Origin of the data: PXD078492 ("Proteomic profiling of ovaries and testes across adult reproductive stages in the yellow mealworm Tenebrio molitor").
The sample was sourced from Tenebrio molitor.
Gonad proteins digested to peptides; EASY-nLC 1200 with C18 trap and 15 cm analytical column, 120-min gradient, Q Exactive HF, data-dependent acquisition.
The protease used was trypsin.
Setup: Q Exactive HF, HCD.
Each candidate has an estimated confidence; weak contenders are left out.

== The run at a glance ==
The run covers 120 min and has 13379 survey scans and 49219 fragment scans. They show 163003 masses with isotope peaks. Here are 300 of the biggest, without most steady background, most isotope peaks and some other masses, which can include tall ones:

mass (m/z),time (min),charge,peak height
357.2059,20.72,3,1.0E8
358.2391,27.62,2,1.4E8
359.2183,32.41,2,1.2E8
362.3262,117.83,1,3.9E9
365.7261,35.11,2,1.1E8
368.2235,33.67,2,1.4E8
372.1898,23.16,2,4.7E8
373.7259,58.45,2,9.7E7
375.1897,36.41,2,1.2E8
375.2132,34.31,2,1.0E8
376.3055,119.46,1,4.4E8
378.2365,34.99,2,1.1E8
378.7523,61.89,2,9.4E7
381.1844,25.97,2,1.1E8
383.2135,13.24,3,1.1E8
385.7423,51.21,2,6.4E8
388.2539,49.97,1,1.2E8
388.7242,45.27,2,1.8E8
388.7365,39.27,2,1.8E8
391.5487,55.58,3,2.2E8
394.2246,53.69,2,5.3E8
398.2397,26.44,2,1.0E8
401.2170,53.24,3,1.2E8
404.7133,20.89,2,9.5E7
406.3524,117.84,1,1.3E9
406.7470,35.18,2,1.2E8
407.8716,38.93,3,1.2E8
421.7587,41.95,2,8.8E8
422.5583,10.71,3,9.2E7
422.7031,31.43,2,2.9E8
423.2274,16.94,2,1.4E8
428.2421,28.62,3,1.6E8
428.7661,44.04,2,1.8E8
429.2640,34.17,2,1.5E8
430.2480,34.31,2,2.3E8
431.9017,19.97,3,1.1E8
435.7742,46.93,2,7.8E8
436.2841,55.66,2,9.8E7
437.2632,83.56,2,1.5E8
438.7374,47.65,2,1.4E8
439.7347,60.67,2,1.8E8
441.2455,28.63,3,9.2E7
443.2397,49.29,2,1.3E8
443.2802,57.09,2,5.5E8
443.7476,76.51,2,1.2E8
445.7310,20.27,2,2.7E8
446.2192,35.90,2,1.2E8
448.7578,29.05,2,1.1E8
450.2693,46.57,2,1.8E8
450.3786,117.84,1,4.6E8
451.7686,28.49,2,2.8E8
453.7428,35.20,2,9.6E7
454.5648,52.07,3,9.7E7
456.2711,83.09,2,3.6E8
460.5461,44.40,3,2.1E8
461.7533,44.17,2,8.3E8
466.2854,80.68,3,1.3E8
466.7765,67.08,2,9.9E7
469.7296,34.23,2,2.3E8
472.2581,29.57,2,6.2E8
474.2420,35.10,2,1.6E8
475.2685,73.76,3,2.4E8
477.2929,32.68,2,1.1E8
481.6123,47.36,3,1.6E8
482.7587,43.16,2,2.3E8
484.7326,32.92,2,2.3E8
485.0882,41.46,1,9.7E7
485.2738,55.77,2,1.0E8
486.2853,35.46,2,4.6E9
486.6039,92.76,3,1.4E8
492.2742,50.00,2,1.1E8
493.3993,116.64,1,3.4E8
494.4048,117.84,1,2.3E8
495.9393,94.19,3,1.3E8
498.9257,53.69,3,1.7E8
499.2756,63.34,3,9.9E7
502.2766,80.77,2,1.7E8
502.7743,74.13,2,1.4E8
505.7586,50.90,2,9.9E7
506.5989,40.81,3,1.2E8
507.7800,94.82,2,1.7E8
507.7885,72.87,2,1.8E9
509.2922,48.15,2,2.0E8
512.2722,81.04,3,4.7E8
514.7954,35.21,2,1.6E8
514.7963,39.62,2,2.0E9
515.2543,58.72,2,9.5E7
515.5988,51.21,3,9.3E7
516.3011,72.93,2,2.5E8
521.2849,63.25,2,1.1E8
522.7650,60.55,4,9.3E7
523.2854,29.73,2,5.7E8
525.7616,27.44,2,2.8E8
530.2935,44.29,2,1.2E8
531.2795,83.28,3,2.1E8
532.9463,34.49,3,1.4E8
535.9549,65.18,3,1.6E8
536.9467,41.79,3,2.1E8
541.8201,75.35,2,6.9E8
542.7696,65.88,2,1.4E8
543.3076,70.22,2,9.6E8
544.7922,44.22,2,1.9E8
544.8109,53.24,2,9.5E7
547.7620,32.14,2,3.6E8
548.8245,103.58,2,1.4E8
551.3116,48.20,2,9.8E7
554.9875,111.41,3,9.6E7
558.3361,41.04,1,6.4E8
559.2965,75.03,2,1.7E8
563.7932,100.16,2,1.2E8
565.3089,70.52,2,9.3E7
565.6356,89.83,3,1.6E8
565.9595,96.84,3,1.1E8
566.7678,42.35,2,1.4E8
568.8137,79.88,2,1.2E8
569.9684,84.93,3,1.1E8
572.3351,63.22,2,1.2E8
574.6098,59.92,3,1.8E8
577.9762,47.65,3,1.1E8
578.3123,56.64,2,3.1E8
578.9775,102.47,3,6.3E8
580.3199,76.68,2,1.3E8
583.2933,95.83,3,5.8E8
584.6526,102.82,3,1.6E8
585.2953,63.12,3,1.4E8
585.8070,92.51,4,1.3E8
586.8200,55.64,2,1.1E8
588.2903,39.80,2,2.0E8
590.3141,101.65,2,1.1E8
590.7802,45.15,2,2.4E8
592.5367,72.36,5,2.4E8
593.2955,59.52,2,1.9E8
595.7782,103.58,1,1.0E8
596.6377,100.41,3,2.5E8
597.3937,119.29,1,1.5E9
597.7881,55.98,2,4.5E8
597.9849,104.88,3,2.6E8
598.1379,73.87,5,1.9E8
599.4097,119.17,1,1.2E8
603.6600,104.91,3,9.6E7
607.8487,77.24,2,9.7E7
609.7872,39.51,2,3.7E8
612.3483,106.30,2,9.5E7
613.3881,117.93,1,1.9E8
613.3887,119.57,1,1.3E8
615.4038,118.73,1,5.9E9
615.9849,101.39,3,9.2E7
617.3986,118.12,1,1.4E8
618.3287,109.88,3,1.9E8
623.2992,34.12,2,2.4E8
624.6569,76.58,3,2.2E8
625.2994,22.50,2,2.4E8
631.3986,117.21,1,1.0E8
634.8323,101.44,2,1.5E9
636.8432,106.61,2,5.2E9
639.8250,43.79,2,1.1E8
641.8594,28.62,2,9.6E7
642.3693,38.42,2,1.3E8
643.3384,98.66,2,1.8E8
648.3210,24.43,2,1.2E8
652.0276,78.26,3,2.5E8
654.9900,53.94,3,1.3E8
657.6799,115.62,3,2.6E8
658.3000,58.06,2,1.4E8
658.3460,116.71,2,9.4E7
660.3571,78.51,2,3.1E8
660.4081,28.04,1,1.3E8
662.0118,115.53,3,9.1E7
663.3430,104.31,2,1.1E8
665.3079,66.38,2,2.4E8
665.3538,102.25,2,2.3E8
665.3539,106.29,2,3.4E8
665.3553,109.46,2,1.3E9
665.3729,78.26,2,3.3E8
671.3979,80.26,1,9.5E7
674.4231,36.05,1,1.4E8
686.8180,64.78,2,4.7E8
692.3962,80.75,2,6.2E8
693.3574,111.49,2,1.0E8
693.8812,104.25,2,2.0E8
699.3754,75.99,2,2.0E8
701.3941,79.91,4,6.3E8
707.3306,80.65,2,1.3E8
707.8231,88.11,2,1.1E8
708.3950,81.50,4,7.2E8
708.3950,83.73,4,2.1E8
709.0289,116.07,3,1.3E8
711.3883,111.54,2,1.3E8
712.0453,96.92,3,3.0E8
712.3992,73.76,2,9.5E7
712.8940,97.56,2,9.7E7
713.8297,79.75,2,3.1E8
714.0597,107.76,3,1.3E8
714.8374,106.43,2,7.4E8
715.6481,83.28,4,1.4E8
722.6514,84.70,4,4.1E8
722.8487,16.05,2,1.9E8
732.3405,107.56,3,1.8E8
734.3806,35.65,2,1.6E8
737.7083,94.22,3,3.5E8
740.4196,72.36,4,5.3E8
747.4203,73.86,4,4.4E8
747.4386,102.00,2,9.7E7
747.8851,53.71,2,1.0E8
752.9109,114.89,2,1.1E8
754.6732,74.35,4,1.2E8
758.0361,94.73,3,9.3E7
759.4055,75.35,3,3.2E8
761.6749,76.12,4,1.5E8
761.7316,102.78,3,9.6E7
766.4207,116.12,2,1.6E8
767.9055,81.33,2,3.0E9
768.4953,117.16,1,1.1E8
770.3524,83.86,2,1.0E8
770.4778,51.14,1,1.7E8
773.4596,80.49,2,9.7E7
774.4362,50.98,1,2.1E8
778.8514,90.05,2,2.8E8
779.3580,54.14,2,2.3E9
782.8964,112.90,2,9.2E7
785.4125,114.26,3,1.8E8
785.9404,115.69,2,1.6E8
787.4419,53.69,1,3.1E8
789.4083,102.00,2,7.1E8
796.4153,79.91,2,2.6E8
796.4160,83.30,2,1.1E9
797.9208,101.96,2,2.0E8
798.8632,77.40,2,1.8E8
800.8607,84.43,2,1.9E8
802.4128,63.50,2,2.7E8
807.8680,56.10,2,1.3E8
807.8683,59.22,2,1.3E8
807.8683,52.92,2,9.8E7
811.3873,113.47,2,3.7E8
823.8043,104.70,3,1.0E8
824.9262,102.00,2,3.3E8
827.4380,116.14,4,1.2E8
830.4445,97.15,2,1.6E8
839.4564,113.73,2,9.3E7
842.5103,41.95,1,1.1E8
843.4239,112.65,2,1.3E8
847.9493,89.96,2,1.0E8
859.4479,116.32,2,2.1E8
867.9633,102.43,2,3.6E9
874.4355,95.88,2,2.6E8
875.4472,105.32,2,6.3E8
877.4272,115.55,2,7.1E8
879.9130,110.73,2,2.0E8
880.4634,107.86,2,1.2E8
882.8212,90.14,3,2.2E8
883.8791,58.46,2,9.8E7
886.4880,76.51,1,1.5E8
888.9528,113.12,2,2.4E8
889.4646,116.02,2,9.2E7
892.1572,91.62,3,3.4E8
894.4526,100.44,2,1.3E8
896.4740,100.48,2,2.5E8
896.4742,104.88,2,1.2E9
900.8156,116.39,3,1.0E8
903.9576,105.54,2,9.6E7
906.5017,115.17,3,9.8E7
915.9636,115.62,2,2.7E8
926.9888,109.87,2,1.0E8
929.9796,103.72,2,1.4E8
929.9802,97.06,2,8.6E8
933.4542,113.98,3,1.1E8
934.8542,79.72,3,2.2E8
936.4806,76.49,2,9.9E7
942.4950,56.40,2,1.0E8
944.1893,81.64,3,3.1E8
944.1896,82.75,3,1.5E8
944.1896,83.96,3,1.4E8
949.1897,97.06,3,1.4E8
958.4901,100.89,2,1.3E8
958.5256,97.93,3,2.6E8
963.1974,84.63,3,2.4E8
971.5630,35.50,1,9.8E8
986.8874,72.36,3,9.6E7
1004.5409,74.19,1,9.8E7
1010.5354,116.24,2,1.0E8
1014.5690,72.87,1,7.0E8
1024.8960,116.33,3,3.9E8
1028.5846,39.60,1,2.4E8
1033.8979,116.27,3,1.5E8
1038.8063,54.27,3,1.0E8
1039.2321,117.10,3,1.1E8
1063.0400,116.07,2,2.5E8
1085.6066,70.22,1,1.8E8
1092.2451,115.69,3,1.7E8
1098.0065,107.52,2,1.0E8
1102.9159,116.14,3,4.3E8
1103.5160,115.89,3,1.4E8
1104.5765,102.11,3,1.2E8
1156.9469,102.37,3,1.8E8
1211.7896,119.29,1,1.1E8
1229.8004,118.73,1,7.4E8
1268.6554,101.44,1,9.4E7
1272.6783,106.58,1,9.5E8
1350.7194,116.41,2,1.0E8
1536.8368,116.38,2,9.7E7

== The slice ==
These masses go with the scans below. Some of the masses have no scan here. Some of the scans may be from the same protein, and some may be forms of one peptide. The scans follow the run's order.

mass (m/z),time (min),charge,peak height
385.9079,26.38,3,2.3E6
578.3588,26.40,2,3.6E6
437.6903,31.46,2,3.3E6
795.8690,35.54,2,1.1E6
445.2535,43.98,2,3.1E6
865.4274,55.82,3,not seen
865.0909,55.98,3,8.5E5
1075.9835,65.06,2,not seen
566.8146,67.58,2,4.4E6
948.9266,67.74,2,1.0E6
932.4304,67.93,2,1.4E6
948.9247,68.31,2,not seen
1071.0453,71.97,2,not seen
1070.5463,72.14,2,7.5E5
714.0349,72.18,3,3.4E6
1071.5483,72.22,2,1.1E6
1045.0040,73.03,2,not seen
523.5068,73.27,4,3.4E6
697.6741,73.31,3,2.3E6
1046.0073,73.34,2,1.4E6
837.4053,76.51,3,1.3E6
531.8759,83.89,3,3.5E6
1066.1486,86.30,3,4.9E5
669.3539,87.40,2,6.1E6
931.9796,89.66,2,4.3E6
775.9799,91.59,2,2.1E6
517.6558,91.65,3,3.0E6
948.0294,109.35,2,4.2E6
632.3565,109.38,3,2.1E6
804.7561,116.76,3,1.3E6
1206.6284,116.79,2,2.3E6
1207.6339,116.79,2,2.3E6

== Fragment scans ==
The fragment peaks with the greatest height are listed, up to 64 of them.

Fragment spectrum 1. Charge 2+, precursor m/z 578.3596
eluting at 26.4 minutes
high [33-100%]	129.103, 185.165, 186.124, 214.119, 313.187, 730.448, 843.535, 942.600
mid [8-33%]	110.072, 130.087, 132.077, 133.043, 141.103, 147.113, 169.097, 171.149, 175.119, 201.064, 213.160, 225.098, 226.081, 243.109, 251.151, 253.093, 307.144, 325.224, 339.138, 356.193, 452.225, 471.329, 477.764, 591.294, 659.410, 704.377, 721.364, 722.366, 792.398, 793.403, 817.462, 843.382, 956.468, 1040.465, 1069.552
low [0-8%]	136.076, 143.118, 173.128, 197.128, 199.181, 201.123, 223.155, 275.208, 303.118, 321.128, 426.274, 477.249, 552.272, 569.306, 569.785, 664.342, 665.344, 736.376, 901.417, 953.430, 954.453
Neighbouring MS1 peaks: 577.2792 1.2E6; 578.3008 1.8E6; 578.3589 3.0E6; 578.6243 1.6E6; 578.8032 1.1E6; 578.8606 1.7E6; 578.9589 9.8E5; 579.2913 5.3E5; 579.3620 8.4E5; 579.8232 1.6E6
Sequences that fit:
* NVVLASTPVKK 99%
Protein: Uncharacterized protein (GEV33_006969, A0A8J6HK50)
Ion assignments: y(1) at 147.113; y(2) at 275.208; y(4) at 471.329; y(6) at 659.410; y(7) at 730.448; y(8) at 843.535; y(9) at 942.600; b(2) at 214.119; b(3) at 313.187; b(4) at 426.274; y(1)-H2O at 129.103; y(1)-NH3 at 130.087; a(2) at 186.124; int. VL-CO at 185.165; int. PV at 197.128; int. VL at 213.160; int. PVK at 325.224
Likely interfering peptide: NSHLINGLC[Carbamidomethyl]K (2+, m/z 578.30): y(2) at 307.144; b(4) at 452.225; y(4) at 477.249; y(5) at 591.294; y(6) at 704.377; b(7) at 736.376; y(7) at 817.462

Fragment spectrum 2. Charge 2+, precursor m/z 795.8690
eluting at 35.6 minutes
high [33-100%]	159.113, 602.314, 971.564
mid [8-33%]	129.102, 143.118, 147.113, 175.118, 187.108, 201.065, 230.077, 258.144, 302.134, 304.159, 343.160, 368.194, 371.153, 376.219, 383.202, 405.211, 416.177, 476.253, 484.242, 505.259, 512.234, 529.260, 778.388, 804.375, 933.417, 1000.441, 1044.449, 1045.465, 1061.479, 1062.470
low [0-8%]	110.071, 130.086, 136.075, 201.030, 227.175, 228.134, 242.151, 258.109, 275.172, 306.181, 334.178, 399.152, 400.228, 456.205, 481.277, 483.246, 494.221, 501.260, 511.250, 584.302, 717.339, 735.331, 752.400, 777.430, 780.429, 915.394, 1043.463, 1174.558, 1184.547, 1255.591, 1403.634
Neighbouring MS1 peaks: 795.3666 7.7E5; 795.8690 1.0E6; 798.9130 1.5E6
Sequences that fit:
* SVDNLQESDPETQK picked at isotope +1 99%
Protein: Uncharacterized protein (GEV33_006969, A0A8J6HK50)
Ion assignments: y(1) at 147.113; y(2) at 275.172; y(3) at 376.219; y(4) at 505.259; y(5) at 602.314; y(6) at 717.339; y(7) at 804.375; y(8) at 933.417; y(9) at 1061.479; y(10) at 1174.558; y(12) at 1403.634; b(2) at 187.108; b(3) at 302.134; b(4) at 416.177; b(5) at 529.260; y(1)-H2O at 129.102; y(1)-NH3 at 130.086; y(2)-NH3 at 258.144; y(5)-H2O at 584.302; y(8)-H2O at 915.394; y(9)-H2O at 1043.463; y(9)-NH3 at 1044.449; b(4)-NH3 at 399.152; b(5)-H2O at 511.250; b(5)-NH3 at 512.234; a(2) at 159.113; int. NL at 228.134; int. DN at 230.077; int. LQ at 242.151; int. QE at 258.109; int. DNL at 343.160; int. PETQ at 456.205

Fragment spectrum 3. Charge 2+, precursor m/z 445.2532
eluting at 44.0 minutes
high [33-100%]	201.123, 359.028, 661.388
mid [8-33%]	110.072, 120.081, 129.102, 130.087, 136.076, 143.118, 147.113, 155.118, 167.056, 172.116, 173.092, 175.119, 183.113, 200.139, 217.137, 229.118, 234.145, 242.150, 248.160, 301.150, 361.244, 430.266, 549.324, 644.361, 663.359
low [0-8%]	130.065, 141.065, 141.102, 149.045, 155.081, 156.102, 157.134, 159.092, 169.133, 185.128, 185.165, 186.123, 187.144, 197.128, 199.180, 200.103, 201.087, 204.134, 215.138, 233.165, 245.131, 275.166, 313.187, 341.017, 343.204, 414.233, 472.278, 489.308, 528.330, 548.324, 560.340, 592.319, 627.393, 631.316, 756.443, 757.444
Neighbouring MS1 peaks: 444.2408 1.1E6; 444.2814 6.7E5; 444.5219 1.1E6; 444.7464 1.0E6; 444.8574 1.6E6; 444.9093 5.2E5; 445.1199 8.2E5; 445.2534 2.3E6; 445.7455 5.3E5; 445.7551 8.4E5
Sequences that fit:
* DITAQLTK 95%
Protein: C-1-tetrahydrofolate synthase, cytoplasmic (GEV33_014171, A0A8J6H779)
Ion assignments: y(1) at 147.113; y(2) at 248.160; y(3) at 361.244; y(4) at 489.308; y(5) at 560.340; y(6) at 661.388; b(2) at 229.118; y(1)-H2O at 129.102; y(1)-NH3 at 130.087; y(4)-NH3 at 472.278; y(6)-NH3 at 644.361; y(7)-NH3 at 757.444; a(2) at 201.123; int. TAQ at 301.150; int. AQL at 313.187; int. ITAQ at 414.233

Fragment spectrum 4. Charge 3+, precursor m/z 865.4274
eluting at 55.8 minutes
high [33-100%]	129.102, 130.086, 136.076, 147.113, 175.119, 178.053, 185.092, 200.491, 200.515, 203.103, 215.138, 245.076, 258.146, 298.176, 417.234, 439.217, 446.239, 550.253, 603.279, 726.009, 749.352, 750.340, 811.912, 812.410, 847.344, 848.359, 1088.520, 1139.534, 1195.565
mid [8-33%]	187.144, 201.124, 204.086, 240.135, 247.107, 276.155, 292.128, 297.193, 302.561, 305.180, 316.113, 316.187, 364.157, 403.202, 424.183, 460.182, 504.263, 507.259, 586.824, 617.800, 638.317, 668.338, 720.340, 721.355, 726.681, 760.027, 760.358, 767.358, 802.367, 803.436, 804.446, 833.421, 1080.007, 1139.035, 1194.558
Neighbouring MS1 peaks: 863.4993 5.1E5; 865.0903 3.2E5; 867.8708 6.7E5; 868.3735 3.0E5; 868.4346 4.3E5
Sequences that fit:
* TTLTPEQNKEDTSADKITDEVEK picked at isotope +2 99%
Protein: Uncharacterized protein (GEV33_006969, A0A8J6HK50)
Ion assignments: y(1) at 147.113; y(2) at 276.155; y(4) at 504.263; y(6) at 720.340; y(7) at 833.421; y(11)^2 at 617.800; y(12)^2 at 668.338; y(19)^2 at 1088.520; y(20)^2 at 1139.035; y(21)^2 at 1195.565; b(2) at 203.103; b(3) at 316.187; b(4) at 417.234; b(9)^2 at 507.259; y(1)-H2O at 129.102; y(1)-NH3 at 130.086; y(2)-H2O at 258.146; y(19)-NH3^2 at 1080.007; b(2)-H2O at 185.092; b(3)-H2O at 298.176; b(14)-NH3^2 at 750.340; y(20)^2 iso1 at 1139.534

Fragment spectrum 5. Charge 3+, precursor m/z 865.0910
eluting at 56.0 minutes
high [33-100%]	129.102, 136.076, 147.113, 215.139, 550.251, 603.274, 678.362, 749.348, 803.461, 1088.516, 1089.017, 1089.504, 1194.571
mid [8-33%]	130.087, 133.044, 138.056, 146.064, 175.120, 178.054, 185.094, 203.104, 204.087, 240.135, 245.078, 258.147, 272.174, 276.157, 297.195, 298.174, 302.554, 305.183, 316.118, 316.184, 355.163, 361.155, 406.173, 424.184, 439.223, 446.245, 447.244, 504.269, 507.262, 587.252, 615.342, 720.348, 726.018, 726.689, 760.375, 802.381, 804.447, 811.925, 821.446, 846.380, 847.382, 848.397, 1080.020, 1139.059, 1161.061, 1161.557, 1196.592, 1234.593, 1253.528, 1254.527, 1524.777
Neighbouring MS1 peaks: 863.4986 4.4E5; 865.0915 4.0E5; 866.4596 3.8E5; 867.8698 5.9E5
Sequences that fit:
* TTLTPEQNKEDTSADKITDEVEK picked at isotope +1 90%
Protein: Uncharacterized protein (GEV33_006969, A0A8J6HK50)
Ion assignments: y(1) at 147.113; y(2) at 276.157; y(4) at 504.269; y(6) at 720.348; y(11) at 1234.593; y(19)^2 at 1088.516; y(20)^2 at 1139.059; b(2) at 203.104; b(3) at 316.184; b(9)^2 at 507.262; y(1)-H2O at 129.102; y(1)-NH3 at 130.087; y(2)-H2O at 258.147; y(19)-NH3^2 at 1080.020; b(2)-H2O at 185.094; b(3)-H2O at 298.174; int. PEQ at 355.163; y(19)^2 iso1 at 1089.017

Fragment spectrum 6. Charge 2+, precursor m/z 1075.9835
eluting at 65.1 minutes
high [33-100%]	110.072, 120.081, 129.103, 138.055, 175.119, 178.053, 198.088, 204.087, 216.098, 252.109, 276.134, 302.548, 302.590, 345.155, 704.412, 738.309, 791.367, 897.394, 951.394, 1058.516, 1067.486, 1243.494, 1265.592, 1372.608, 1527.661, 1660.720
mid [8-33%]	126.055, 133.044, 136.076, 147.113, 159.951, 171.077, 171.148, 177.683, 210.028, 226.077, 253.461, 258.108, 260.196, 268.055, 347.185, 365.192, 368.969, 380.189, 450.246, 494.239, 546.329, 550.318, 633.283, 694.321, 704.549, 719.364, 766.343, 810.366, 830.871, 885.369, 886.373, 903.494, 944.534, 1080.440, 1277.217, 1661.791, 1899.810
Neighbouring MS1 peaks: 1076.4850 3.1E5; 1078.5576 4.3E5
Sequences that fit:
* HNIEEDFGSEESTESAQIK picked at isotope +1 99%
Protein: Uncharacterized protein (GEV33_006969, A0A8J6HK50)
Ion assignments: y(1) at 147.113; y(2) at 260.196; y(5) at 546.329; y(12) at 1265.592; y(14) at 1527.661; b(2) at 252.109; b(3) at 365.192; b(4) at 494.239; b(6) at 738.309; b(7) at 885.369; y(1)-H2O at 129.103; b(3)-H2O at 347.185; immonium H at 110.072; immonium F at 120.081; b(7) iso1 at 886.373

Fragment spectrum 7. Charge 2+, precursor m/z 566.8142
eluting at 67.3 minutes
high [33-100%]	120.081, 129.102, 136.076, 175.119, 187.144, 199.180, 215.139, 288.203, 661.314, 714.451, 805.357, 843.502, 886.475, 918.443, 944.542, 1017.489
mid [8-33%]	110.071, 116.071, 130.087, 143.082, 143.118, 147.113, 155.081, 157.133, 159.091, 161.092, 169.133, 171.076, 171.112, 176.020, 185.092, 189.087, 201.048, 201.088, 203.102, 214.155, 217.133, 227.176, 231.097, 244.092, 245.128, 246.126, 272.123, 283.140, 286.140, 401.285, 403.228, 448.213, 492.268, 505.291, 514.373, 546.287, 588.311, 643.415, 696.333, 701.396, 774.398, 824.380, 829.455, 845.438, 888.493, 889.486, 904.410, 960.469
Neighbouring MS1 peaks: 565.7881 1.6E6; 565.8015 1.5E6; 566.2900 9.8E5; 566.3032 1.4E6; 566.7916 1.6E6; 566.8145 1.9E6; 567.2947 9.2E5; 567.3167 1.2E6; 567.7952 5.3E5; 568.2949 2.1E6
Sequences that fit:
* STTEAELLLR 99%
Protein: C-1-tetrahydrofolate synthase, cytoplasmic (GEV33_014171, A0A8J6H779)
Ion assignments: y(1) at 175.119; y(2) at 288.203; y(3) at 401.285; y(4) at 514.373; y(5) at 643.415; y(6) at 714.451; y(7) at 843.502; y(8) at 944.542; b(2) at 189.087; b(8) at 845.438; b(2)-H2O at 171.076; b(3)-H2O at 272.123; a(2) at 161.092
Likely interfering peptide: FPGQLNADLR (2+, m/z 565.80): b(2) at 245.128; y(3) at 403.228; y(5) at 588.311; y(6) at 701.396; y(7) at 829.455; y(8) at 886.475

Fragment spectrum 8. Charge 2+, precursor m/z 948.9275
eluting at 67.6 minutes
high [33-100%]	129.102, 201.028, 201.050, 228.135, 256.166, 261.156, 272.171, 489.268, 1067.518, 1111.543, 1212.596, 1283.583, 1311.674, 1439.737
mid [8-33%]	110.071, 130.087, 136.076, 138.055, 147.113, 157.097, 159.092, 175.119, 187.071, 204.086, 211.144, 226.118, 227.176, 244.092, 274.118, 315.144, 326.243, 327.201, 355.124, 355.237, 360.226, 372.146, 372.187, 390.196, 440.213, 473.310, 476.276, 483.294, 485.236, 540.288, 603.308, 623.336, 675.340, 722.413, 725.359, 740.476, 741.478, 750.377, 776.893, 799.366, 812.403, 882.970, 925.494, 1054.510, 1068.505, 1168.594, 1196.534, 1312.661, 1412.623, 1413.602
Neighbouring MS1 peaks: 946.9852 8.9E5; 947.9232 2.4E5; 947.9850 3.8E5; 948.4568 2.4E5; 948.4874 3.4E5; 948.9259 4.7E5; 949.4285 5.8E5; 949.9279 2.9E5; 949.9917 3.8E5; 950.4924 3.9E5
Sequences that fit:
* AGENLESESTEFNVENK 99%
Protein: Uncharacterized protein (GEV33_006969, A0A8J6HK50)
Ion assignments: y(1) at 147.113; y(2) at 261.156; y(3) at 390.196; y(4) at 489.268; y(5) at 603.308; y(6) at 750.377; y(9) at 1067.518; y(10) at 1196.534; y(11) at 1283.583; y(12) at 1412.623; b(4) at 372.146; b(5) at 485.236; y(1)-H2O at 129.102; y(1)-NH3 at 130.087; y(3)-H2O at 372.187; b(4)-NH3 at 355.124

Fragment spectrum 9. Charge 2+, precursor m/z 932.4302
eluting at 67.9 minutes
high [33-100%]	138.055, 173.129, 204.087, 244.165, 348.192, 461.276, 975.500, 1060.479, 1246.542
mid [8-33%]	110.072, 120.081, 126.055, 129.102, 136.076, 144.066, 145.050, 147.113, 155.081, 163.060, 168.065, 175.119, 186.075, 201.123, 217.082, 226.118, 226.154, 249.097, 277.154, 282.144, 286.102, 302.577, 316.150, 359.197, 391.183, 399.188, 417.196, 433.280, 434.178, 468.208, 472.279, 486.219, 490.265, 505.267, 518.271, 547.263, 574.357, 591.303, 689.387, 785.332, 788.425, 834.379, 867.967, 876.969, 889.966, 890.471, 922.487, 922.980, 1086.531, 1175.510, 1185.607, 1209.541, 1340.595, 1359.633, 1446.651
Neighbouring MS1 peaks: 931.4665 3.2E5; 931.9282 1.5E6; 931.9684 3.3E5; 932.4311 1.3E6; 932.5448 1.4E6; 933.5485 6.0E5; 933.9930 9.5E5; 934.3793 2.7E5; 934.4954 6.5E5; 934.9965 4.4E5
Sequences that fit:
* SIDTSIADPENETVDEK picked at isotope +1 99%
Protein: Uncharacterized protein (GEV33_006969, A0A8J6HK50)
Ion assignments: y(1) at 147.113; y(3) at 391.183; y(5) at 591.303; y(7) at 834.379; y(9) at 1060.479; y(10) at 1175.510; y(11) at 1246.542; y(12) at 1359.633; y(13) at 1446.651; b(2) at 201.123; b(3) at 316.150; b(4) at 417.196; y(1)-H2O at 129.102; b(4)-H2O at 399.188; b(5)-H2O at 486.219; a(2) at 173.129

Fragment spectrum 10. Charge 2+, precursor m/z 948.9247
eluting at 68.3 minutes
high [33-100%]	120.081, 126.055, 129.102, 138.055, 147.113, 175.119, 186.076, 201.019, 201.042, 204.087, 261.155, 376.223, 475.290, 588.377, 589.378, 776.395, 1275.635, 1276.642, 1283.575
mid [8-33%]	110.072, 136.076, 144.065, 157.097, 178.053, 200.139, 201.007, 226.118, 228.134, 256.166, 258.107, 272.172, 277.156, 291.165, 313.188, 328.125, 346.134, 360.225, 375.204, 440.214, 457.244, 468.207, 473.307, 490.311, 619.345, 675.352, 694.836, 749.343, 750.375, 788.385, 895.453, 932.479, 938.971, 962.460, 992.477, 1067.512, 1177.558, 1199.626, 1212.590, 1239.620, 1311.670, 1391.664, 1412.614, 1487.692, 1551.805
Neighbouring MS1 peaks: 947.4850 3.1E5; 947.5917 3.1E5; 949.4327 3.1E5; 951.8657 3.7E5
Same precursor as scan 8. Shared peaks include scan 8's y(1), y(2), y(6), y(11) and y(12).
Sequences that fit:
* AGENLESESTEFNVENK 90%
Protein: Uncharacterized protein (GEV33_006969, A0A8J6HK50)
Ion assignments: y(1) at 147.113; y(2) at 261.155; y(6) at 750.375; y(11) at 1283.575; y(12) at 1412.614; b(3) at 258.107; y(1)-H2O at 129.102; y(8)-H2O at 962.460; b(5)-NH3 at 468.207; immonium F at 120.081

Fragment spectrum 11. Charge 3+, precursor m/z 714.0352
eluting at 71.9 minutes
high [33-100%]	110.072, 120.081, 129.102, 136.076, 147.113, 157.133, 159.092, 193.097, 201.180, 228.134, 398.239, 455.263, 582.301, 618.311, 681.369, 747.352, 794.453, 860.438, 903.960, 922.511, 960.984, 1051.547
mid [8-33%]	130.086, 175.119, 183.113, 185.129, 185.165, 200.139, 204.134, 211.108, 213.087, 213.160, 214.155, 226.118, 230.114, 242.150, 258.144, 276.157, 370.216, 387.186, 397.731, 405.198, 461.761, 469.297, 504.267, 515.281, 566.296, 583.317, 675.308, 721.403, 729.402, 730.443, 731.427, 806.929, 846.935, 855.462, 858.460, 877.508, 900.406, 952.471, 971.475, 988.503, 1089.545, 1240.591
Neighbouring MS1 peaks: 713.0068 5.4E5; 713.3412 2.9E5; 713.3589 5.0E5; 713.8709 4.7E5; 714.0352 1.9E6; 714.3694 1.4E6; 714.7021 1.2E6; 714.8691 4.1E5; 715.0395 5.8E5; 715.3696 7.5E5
Sequences that fit:
* VNRPDVLQETQLENVEEK 99%
Protein: Uncharacterized protein (GEV33_006969, A0A8J6HK50)
Ion assignments: y(1) at 147.113; y(2) at 276.157; y(3) at 405.198; y(4) at 504.267; y(5) at 618.311; y(6) at 747.352; y(7) at 860.438; y(8) at 988.503; y(9) at 1089.545; b(5) at 582.301; b(6) at 681.369; b(7) at 794.453; b(7)^2 at 397.731; b(8) at 922.511; b(8)^2 at 461.761; b(9) at 1051.547; y(1)-H2O at 129.102; y(1)-NH3 at 130.086; y(2)-H2O at 258.144; y(3)-H2O at 387.186; y(8)-NH3 at 971.475

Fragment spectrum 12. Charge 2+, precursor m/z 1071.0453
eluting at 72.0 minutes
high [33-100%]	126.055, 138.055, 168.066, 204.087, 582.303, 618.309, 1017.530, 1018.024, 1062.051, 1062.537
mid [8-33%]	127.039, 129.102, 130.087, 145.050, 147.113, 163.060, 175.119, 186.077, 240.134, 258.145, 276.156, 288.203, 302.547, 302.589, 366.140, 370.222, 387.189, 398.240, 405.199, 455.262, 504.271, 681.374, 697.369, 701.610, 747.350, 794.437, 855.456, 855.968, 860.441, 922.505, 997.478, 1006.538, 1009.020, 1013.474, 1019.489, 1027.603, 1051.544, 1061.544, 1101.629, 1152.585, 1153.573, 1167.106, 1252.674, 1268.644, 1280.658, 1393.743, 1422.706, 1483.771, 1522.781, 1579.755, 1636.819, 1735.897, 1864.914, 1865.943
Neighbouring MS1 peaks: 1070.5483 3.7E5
Sequences that fit:
* VNRPDVLQETQLENVEEK picked at isotope +1 99%
Protein: Uncharacterized protein (GEV33_006969, A0A8J6HK50)
Ion assignments: y(1) at 147.113; y(2) at 276.156; y(3) at 405.199; y(4) at 504.271; y(5) at 618.309; y(6) at 747.350; y(7) at 860.441; b(3) at 370.222; b(5) at 582.303; b(6) at 681.374; b(7) at 794.437; b(8) at 922.505; b(9) at 1051.544; b(10) at 1152.585; b(11) at 1280.658; b(12) at 1393.743; b(12)^2 at 697.369; b(13) at 1522.781; b(14) at 1636.819; b(15) at 1735.897; b(16) at 1864.914; b(17)^2 at 997.478; y(1)-H2O at 129.102; y(1)-NH3 at 130.087; y(2)-H2O at 258.145; y(3)-H2O at 387.189; prec-H2O^2 at 1061.544; prec-NH3^2 at 1062.051

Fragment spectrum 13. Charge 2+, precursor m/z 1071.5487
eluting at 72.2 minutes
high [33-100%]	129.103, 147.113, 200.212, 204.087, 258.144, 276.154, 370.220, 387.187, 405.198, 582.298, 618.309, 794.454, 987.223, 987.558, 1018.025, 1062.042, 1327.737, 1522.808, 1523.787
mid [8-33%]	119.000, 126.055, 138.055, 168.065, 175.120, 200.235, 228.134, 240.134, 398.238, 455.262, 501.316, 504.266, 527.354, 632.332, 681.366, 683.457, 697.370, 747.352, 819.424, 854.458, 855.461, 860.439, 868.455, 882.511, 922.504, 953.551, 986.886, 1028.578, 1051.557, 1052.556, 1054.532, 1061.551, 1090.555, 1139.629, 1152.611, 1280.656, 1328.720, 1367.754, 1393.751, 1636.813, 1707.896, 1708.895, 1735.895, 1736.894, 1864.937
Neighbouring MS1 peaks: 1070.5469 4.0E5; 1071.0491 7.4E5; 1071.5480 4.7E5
Sequences that fit:
* VNRPDVLQETQLENVEEK picked at isotope +2 99%
Protein: Uncharacterized protein (GEV33_006969, A0A8J6HK50)
Ion assignments: y(1) at 147.113; y(2) at 276.154; y(3) at 405.198; y(4) at 504.266; y(5) at 618.309; y(6) at 747.352; y(7) at 860.439; b(3) at 370.220; b(5) at 582.298; b(6) at 681.366; b(7) at 794.454; b(8) at 922.504; b(9) at 1051.557; b(10) at 1152.611; b(11) at 1280.656; b(12) at 1393.751; b(12)^2 at 697.370; b(13) at 1522.808; b(14) at 1636.813; b(15) at 1735.895; b(15)^2 at 868.455; b(16) at 1864.937; y(1)-H2O at 129.103; y(2)-H2O at 258.144; y(3)-H2O at 387.187; a(15) at 1707.896; prec-H2O^2 at 1061.551; prec-NH3^2 at 1062.042; b(9) iso1 at 1052.556; a(15) iso1 at 1708.895; b(15) iso1 at 1736.894

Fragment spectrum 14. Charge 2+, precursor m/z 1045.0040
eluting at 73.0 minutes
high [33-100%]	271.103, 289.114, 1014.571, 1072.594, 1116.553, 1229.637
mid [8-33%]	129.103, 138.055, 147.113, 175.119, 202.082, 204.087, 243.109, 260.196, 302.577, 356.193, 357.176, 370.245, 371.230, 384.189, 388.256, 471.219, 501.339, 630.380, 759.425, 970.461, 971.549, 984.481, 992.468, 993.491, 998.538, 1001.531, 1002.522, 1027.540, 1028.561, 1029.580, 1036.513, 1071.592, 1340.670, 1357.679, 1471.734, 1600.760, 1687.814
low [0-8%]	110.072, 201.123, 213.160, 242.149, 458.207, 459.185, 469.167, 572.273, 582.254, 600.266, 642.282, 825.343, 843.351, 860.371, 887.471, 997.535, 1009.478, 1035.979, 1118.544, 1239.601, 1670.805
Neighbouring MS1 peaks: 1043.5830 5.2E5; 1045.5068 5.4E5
Sequences that fit:
* SNSISENQIDNQEELQIK 99%
Protein: Uncharacterized protein (GEV33_006969, A0A8J6HK50)
Ion assignments: y(1) at 147.113; y(2) at 260.196; y(3) at 388.256; y(4) at 501.339; y(5) at 630.380; y(6) at 759.425; y(8) at 1001.531; y(9) at 1116.553; y(10) at 1229.637; y(12) at 1471.734; y(14) at 1687.814; b(2) at 202.082; b(3) at 289.114; b(8) at 860.371; y(1)-H2O at 129.103; y(3)-H2O at 370.245; y(3)-NH3 at 371.230; y(11)-NH3 at 1340.670; b(3)-H2O at 271.103; b(4)-H2O at 384.189; b(5)-H2O at 471.219; b(6)-H2O at 600.266; b(8)-NH3 at 843.351; int. SI at 201.123; int. QI at 242.149; int. NQ at 243.109; int. NQI at 356.193; int. QID at 357.176; int. SENQ at 459.185

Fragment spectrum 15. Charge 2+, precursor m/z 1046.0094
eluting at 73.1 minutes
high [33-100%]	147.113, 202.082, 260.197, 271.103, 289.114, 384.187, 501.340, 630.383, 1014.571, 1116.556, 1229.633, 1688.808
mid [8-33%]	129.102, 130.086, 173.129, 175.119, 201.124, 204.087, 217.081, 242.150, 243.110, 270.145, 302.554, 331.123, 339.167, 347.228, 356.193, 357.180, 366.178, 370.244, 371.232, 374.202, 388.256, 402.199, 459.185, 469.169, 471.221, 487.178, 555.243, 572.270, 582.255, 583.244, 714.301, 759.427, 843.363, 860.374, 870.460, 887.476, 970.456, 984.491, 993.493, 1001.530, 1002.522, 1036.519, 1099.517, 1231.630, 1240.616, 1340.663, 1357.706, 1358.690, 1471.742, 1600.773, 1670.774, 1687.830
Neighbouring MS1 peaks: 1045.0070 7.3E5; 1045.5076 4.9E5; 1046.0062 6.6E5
Sequences that fit:
* SNSISENQIDNQEELQIK picked at isotope +2 99%
Protein: Uncharacterized protein (GEV33_006969, A0A8J6HK50)
Ion assignments: y(1) at 147.113; y(2) at 260.197; y(3) at 388.256; y(4) at 501.340; y(5) at 630.383; y(6) at 759.427; y(7) at 887.476; y(8) at 1001.530; y(9) at 1116.556; y(10) at 1229.633; y(11) at 1357.706; y(12) at 1471.742; y(13) at 1600.773; y(14) at 1687.830; b(2) at 202.082; b(3) at 289.114; b(4) at 402.199; b(8) at 860.374; y(1)-H2O at 129.102; y(1)-NH3 at 130.086; y(3)-H2O at 370.244; y(3)-NH3 at 371.232; y(7)-NH3 at 870.460; y(8)-NH3 at 984.491; y(9)-NH3 at 1099.517; y(11)-NH3 at 1340.663; y(14)-NH3 at 1670.774; b(3)-H2O at 271.103; b(4)-H2O at 384.187; b(5)-H2O at 471.221; b(7)-H2O at 714.301; a(4) at 374.202; int. SI-CO at 173.129; int. SI at 201.124; int. SE at 217.081; int. QI at 242.150; int. NQ at 243.110; int. SEN at 331.123; int. NQI at 356.193; int. QID at 357.180; int. SENQ at 459.185; int. DNQE at 487.178

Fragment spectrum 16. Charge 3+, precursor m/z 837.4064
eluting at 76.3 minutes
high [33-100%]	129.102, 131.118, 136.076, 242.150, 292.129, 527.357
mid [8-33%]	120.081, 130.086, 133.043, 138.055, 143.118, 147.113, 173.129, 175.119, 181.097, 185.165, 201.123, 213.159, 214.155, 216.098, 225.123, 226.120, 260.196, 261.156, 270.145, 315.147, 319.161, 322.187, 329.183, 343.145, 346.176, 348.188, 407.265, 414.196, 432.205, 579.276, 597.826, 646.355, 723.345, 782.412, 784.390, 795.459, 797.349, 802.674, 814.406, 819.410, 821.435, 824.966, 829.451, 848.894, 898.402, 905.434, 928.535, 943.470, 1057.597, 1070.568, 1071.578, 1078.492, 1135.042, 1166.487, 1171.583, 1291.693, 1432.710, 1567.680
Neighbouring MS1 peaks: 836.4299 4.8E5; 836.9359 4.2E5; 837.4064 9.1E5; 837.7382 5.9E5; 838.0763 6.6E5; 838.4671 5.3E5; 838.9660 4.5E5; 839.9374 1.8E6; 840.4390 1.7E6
Sequences that fit:
* LQLSSSVVESDGKNDDINNFSNK 90%
Protein: Uncharacterized protein (GEV33_006969, A0A8J6HK50)
Ion assignments: y(1) at 147.113; y(2) at 261.156; y(3) at 348.188; y(6) at 723.345; y(16)^2 at 898.402; y(20)^2 at 1078.492; y(21)^2 at 1135.042; b(2) at 242.150; y(1)-H2O at 129.102; y(1)-NH3 at 130.086; b(2)-NH3 at 225.123; a(2) at 214.155; int. QLS at 329.183; immonium F at 120.081

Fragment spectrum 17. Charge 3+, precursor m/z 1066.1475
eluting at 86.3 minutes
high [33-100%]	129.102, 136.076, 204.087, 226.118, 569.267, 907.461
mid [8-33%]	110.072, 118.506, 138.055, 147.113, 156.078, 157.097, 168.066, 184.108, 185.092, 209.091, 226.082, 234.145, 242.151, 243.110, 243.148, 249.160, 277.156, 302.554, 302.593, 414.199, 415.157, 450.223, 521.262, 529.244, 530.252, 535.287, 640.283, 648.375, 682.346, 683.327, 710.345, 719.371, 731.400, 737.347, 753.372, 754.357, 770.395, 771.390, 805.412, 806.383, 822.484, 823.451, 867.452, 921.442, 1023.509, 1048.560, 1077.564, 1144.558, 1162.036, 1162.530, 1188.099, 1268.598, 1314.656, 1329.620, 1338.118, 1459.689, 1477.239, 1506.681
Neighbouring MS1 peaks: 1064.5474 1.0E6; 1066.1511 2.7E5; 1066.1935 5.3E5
Sequences that fit:
* SPSSDSVNVTLESIEEDNKENDSPTATDSK picked at isotope +1 80%
* SPSSDSVN[Deamidated]VTLESIEEDNKENDSPTATDSK 5%
* something else 15%
Protein: Uncharacterized protein (GEV33_006969, A0A8J6HK50)
Ion assignments, taking the likeliest candidate: y(1) at 147.113; y(2) at 234.145; y(4) at 450.223; y(5) at 521.262; y(7) at 719.371; y(8) at 806.383; y(9) at 921.442; y(21)^2 at 1162.036; y(23)^2 at 1268.598; b(2) at 185.092; b(25)^2 at 1338.118; y(1)-H2O at 129.102; a(2) at 157.097; y(21)^2 iso1 at 1162.530

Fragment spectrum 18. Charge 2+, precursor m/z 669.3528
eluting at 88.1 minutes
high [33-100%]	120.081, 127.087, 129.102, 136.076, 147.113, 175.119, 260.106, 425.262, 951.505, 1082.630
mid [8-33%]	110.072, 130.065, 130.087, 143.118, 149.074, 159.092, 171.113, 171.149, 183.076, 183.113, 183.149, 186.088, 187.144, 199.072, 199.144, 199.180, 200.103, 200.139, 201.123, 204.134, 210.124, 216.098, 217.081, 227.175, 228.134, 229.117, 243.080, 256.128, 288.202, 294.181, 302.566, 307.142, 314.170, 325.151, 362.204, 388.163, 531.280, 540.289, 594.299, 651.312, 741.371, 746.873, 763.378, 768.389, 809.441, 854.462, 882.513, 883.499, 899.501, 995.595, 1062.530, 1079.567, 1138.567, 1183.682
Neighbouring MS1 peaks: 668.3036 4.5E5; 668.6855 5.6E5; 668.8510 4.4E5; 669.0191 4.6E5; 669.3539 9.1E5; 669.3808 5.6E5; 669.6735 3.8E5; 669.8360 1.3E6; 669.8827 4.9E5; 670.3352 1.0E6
Sequences that fit:
* VVDLFC[Carbamidomethyl]AGITNK picked at isotope +1 60%
* something else 40%
Protein: Uncharacterized protein (GEV33_006969, A0A8J6HK50), if the peptide is right
Ion assignments: y(1) at 147.113; y(3) at 362.204; y(7) at 763.378; y(10) at 1138.567; b(2) at 199.144; b(3) at 314.170; y(1)-H2O at 129.102; y(1)-NH3 at 130.087; a(2) at 171.149; immonium F at 120.081

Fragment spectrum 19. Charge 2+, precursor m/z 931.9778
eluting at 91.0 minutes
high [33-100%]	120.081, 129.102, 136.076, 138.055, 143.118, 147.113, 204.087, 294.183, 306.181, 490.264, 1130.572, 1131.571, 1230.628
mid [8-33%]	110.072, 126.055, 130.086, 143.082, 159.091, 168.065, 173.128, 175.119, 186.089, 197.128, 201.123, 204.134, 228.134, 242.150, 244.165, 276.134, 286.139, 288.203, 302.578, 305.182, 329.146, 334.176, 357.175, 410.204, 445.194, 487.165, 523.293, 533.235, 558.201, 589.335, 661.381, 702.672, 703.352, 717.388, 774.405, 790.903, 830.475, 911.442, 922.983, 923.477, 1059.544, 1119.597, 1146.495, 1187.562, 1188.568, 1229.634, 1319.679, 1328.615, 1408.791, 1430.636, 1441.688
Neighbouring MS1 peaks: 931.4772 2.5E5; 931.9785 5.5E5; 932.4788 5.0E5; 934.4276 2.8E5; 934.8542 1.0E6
Sequences that fit:
* VTDEVAEGLREEIQFK 99%
Protein: Uncharacterized protein (GEV33_006969, A0A8J6HK50)
Ion assignments: y(1) at 147.113; y(2) at 294.183; y(9) at 1119.597; y(11) at 1319.679; y(13)^2 at 774.405; b(2) at 201.123; b(4) at 445.194; b(12) at 1328.615; b(13) at 1441.688; y(1)-H2O at 129.102; y(1)-NH3 at 130.086; y(8)-NH3^2 at 523.293; y(10)-H2O at 1230.628; a(2) at 173.128; prec-H2O^2 at 922.983; prec-NH3^2 at 923.477; immonium F at 120.081
Likely interfering peptide: AAVDAGFVANDLQVGQTGK (2+, m/z 930.98): b(2) at 143.082; y(2) at 204.134; b(3) at 242.150; y(3) at 305.182; b(4) at 357.175; y(5) at 490.264; y(7) at 717.388; y(8) at 830.475; y(10) at 1059.544; y(11) at 1130.572

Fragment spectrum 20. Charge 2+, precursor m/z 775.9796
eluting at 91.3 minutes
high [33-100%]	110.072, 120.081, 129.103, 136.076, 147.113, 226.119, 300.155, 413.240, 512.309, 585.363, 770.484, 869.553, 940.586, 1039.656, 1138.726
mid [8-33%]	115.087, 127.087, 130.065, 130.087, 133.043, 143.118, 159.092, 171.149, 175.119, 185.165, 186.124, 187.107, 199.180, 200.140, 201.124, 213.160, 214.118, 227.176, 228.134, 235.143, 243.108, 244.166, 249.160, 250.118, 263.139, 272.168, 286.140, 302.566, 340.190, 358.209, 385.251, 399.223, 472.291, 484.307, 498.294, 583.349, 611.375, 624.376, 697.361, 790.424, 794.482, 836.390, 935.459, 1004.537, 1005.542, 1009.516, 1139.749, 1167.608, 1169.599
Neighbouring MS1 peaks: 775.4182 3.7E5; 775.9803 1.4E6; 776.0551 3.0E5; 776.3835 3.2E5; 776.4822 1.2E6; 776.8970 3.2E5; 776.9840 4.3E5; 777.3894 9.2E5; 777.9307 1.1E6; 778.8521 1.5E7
Sequences that fit:
* ADILVVAVGKPELVK 99%
Protein: C-1-tetrahydrofolate synthase, cytoplasmic (GEV33_014171, A0A8J6H779)
Ion assignments: y(1) at 147.113; y(5) at 585.363; y(7) at 770.484; y(8) at 869.553; y(9) at 940.586; y(10) at 1039.656; y(11) at 1138.726; b(3) at 300.155; b(4) at 413.240; b(5) at 512.309; b(6) at 611.375; y(1)-H2O at 129.103; y(1)-NH3 at 130.087; int. AVG at 228.134; int. PEL at 340.190

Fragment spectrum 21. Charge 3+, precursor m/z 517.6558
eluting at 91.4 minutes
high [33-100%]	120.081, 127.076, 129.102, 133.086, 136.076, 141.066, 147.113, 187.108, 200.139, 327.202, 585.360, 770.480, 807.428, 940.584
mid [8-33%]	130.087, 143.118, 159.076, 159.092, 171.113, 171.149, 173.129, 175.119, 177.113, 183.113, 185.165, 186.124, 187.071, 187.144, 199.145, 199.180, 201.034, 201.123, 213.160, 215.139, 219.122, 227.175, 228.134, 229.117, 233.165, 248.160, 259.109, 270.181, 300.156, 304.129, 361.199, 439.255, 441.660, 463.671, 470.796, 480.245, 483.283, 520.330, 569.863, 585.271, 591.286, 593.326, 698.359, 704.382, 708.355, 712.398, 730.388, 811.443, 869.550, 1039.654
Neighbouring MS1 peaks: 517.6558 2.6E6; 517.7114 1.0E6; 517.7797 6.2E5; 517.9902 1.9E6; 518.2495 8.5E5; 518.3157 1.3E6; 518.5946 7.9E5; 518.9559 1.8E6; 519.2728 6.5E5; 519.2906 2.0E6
The same neutral mass as scan 20, in a different charge state and at about the same time. The peaks in common include that scan's b(3), y(1), y(5), y(7), y(8), y(9) and y(10).
Sequences that fit:
* ADILVVAVGKPELVK 99%
Protein: C-1-tetrahydrofolate synthase, cytoplasmic (GEV33_014171, A0A8J6H779)
Ion assignments: y(1) at 147.113; y(5) at 585.360; y(7) at 770.480; y(8) at 869.550; y(9) at 940.584; y(9)^2 at 470.796; y(10) at 1039.654; y(10)^2 at 520.330; y(11)^2 at 569.863; b(2) at 187.071; b(3) at 300.156; y(1)-H2O at 129.102; y(1)-NH3 at 130.087; a(2) at 159.076; int. AVG at 228.134; int. VVA at 270.181; int. VAVG at 327.202; int. PELV at 439.255

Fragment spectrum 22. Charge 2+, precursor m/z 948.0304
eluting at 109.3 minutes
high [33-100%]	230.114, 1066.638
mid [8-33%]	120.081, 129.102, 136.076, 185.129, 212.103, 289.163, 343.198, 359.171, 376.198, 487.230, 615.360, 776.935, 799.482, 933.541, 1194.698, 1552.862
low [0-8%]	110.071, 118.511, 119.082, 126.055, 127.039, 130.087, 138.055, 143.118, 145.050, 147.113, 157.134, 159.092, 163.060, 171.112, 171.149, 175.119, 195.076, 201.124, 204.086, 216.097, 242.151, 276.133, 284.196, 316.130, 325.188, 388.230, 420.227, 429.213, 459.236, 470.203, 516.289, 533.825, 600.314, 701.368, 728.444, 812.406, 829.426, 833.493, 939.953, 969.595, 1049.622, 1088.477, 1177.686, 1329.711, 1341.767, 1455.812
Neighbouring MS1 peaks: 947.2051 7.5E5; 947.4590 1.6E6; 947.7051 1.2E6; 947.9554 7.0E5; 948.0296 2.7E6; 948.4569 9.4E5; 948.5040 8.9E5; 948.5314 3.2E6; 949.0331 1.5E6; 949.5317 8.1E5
Sequences that fit:
* TQLPNFQPGLAIVQVGGR 99%
Protein: C-1-tetrahydrofolate synthase, cytoplasmic (GEV33_014171, A0A8J6H779)
Ion assignments: y(1) at 175.119; y(3) at 289.163; y(4) at 388.230; y(5) at 516.289; y(6) at 615.360; y(7) at 728.444; y(8) at 799.482; y(10) at 969.595; y(11) at 1066.638; y(11)^2 at 533.825; y(12) at 1194.698; y(13) at 1341.767; y(14) at 1455.812; y(15) at 1552.862; y(15)^2 at 776.935; b(2) at 230.114; b(3) at 343.198; b(6) at 701.368; b(7) at 829.426; y(11)-NH3 at 1049.622; b(2)-H2O at 212.103; b(3)-H2O at 325.188; int. GL-CO at 143.118; int. LA-CO at 157.134; int. GL at 171.112; int. LA at 185.129; int. QL at 242.151; int. FQ at 276.133; int. AIV at 284.196; int. PNF at 359.171; int. PNFQ at 487.230; immonium F at 120.081

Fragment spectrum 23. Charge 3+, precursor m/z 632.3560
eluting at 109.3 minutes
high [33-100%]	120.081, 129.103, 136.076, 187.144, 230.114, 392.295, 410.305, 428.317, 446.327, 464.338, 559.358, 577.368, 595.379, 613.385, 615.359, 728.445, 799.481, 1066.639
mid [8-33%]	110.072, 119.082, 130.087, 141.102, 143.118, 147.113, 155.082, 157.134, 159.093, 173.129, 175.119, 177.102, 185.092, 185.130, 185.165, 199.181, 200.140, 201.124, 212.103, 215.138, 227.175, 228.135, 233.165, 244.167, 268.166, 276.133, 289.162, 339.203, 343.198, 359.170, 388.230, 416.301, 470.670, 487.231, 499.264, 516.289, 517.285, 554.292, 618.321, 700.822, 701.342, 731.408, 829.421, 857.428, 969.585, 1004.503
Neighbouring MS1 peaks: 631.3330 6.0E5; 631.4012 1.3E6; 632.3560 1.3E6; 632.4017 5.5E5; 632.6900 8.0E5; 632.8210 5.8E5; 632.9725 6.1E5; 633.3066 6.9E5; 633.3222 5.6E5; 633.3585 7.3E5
Same neutral mass as scan 22, at another charge and at about the same time. Shared peaks include that scan's y(3), y(4), y(5), y(6), y(7), y(8), y(10) and y(11).
Sequences that fit:
* TQLPNFQPGLAIVQVGGR 99%
Protein: C-1-tetrahydrofolate synthase, cytoplasmic (GEV33_014171, A0A8J6H779)
Ion assignments: y(1) at 175.119; y(3) at 289.162; y(4) at 388.230; y(5) at 516.289; y(6) at 615.359; y(7) at 728.445; y(8) at 799.481; y(10) at 969.585; y(11) at 1066.639; b(2) at 230.114; b(3) at 343.198; b(5) at 554.292; b(7) at 829.421; y(5)-NH3 at 499.264; b(2)-H2O at 212.103; int. PGL at 268.166; int. QLP at 339.203; int. PNF at 359.170; int. PNFQ at 487.231; immonium F at 120.081

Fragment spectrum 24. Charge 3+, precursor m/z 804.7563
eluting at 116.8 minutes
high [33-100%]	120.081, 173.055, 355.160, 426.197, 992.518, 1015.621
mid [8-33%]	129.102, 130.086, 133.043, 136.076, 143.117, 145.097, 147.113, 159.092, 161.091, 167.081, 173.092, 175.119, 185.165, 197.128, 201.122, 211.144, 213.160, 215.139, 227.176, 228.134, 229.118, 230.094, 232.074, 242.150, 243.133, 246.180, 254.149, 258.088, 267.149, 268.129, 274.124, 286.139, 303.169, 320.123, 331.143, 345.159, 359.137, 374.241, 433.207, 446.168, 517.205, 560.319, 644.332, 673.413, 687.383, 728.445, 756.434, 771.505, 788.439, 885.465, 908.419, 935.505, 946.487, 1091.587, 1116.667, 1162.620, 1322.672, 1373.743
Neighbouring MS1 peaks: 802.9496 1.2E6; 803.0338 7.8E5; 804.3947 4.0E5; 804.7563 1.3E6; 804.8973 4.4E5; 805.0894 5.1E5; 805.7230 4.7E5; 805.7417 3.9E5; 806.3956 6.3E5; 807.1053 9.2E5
Sequences that fit:
* TAVGDFTSFIPC[Carbamidomethyl]TPFGVIELIK 90%
Protein: C-1-tetrahydrofolate synthase, cytoplasmic (GEV33_014171, A0A8J6H779)
Ion assignments: y(1) at 147.113; y(7) at 771.505; y(9) at 1015.621; y(10) at 1116.667; y(12) at 1373.743; y(12)^2 at 687.383; b(2) at 173.092; y(1)-H2O at 129.102; y(1)-NH3 at 130.086; b(3)-H2O at 254.149; b(5)-H2O at 426.197; b(9)-H2O at 908.419; a(2) at 145.097; int. AVG at 228.134; int. GDF at 320.123; int. PC[Carbamidomethyl]T at 359.137; immonium F at 120.081; immonium C(cam) at 133.043

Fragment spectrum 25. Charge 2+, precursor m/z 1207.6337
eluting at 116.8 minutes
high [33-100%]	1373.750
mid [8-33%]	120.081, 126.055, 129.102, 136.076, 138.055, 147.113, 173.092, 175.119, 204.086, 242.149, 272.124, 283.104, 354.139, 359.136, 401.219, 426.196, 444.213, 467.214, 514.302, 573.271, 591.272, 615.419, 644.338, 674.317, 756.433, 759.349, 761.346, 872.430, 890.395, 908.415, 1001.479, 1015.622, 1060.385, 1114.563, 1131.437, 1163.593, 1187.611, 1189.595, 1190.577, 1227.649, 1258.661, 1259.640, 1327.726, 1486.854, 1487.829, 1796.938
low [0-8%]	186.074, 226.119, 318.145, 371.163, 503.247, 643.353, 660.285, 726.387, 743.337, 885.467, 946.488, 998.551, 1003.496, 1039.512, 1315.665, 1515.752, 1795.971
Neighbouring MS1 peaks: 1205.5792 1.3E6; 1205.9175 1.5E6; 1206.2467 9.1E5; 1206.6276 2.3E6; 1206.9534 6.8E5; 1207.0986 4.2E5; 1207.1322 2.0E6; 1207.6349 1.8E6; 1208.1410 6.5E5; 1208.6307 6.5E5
Sequences that fit:
* TAVGDFTSFIPC[Carbamidomethyl]TPFGVIELIK picked at isotope +2 90%
Protein: C-1-tetrahydrofolate synthase, cytoplasmic (GEV33_014171, A0A8J6H779)
Ion assignments: y(1) at 147.113; y(5) at 615.419; y(9) at 1015.622; y(12) at 1373.750; y(13) at 1486.854; b(2) at 173.092; b(5) at 444.213; b(6) at 591.272; b(10) at 1039.512; y(1)-H2O at 129.102; b(5)-H2O at 426.196; b(6)-H2O at 573.271; b(7)-H2O at 674.317; b(8)-H2O at 761.346; b(9)-H2O at 908.415; int. VGD at 272.124; int. PFGV at 401.219; int. PFGVI at 514.302; int. PC[Carbamidomethyl]TPFG at 660.285; immonium F at 120.081

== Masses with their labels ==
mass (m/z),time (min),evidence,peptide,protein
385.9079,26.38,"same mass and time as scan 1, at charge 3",NVVLASTPVKK,Uncharacterized protein (A0A8J6HK50)
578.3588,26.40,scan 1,NVVLASTPVKK,Uncharacterized protein (A0A8J6HK50)
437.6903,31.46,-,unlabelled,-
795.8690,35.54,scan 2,SVDNLQESDPETQK picked at isotope +1,Uncharacterized protein (A0A8J6HK50)
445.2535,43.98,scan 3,DITAQLTK,"C-1-tetrahydrofolate synthase, cytoplasmic (A0A8J6H779)"
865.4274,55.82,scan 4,TTLTPEQNKEDTSADKITDEVEK picked at isotope +2,Uncharacterized protein (A0A8J6HK50)
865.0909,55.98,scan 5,TTLTPEQNKEDTSADKITDEVEK picked at isotope +1,Uncharacterized protein (A0A8J6HK50)
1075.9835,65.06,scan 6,HNIEEDFGSEESTESAQIK picked at isotope +1,Uncharacterized protein (A0A8J6HK50)
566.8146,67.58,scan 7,STTEAELLLR,"C-1-tetrahydrofolate synthase, cytoplasmic (A0A8J6H779)"
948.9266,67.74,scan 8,AGENLESESTEFNVENK,Uncharacterized protein (A0A8J6HK50)
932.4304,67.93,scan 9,SIDTSIADPENETVDEK picked at isotope +1,Uncharacterized protein (A0A8J6HK50)
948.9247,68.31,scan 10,AGENLESESTEFNVENK,Uncharacterized protein (A0A8J6HK50)
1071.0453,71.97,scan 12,VNRPDVLQETQLENVEEK picked at isotope +1,Uncharacterized protein (A0A8J6HK50)
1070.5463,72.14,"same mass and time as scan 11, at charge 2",VNRPDVLQETQLENVEEK,Uncharacterized protein (A0A8J6HK50)
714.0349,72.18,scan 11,VNRPDVLQETQLENVEEK,Uncharacterized protein (A0A8J6HK50)
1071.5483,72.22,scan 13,VNRPDVLQETQLENVEEK picked at isotope +2,Uncharacterized protein (A0A8J6HK50)
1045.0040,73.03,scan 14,SNSISENQIDNQEELQIK,Uncharacterized protein (A0A8J6HK50)
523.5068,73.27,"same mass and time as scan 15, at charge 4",SNSISENQIDNQEELQIK picked at isotope +2,Uncharacterized protein (A0A8J6HK50)
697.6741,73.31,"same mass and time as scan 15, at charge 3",SNSISENQIDNQEELQIK picked at isotope +2,Uncharacterized protein (A0A8J6HK50)
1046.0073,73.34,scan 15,SNSISENQIDNQEELQIK picked at isotope +2,Uncharacterized protein (A0A8J6HK50)
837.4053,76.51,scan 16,LQLSSSVVESDGKNDDINNFSNK,Uncharacterized protein (A0A8J6HK50)
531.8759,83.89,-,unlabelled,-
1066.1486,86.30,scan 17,SPSSDSVNVTLESIEEDNKENDSPTATDSK picked at isotope +1 (uncertain),Uncharacterized protein (A0A8J6HK50)
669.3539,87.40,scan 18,VVDLFC[Carbamidomethyl]AGITNK picked at isotope +1 (uncertain),"Uncharacterized protein (A0A8J6HK50), if the peptide is right"
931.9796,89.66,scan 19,VTDEVAEGLREEIQFK,Uncharacterized protein (A0A8J6HK50)
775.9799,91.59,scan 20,ADILVVAVGKPELVK,"C-1-tetrahydrofolate synthase, cytoplasmic (A0A8J6H779)"
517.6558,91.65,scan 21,ADILVVAVGKPELVK,"C-1-tetrahydrofolate synthase, cytoplasmic (A0A8J6H779)"
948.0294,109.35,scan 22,TQLPNFQPGLAIVQVGGR,"C-1-tetrahydrofolate synthase, cytoplasmic (A0A8J6H779)"
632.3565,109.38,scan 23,TQLPNFQPGLAIVQVGGR,"C-1-tetrahydrofolate synthase, cytoplasmic (A0A8J6H779)"
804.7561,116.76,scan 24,TAVGDFTSFIPC[Carbamidomethyl]TPFGVIELIK,"C-1-tetrahydrofolate synthase, cytoplasmic (A0A8J6H779)"
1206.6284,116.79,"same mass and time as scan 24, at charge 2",TAVGDFTSFIPC[Carbamidomethyl]TPFGVIELIK,"C-1-tetrahydrofolate synthase, cytoplasmic (A0A8J6H779)"
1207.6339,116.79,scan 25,TAVGDFTSFIPC[Carbamidomethyl]TPFGVIELIK picked at isotope +2,"C-1-tetrahydrofolate synthase, cytoplasmic (A0A8J6H779)"

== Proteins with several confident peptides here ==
- Scans 1, 2, 4, 5, 6, 8, 9, 10, 11, 12, 13, 14, 15, 16, 17 and 19: 11 peptides of Uncharacterized protein (GEV33_006969, A0A8J6HK50). These scans cover residues 171-211, 248-265, 311-324, 349-371, 409-464, 677-694, 927-943 and 1305-1323 of its 1439 residues. Scan 18 may belong here too.
- Scans 3, 7, 20, 21, 22, 23, 24 and 25: 5 peptides of C-1-tetrahydrofolate synthase, cytoplasmic (GEV33_014171, A0A8J6H779). These scans cover residues 19-26, 33-50, 79-88, 139-160 and 212-226 of its 252 residues.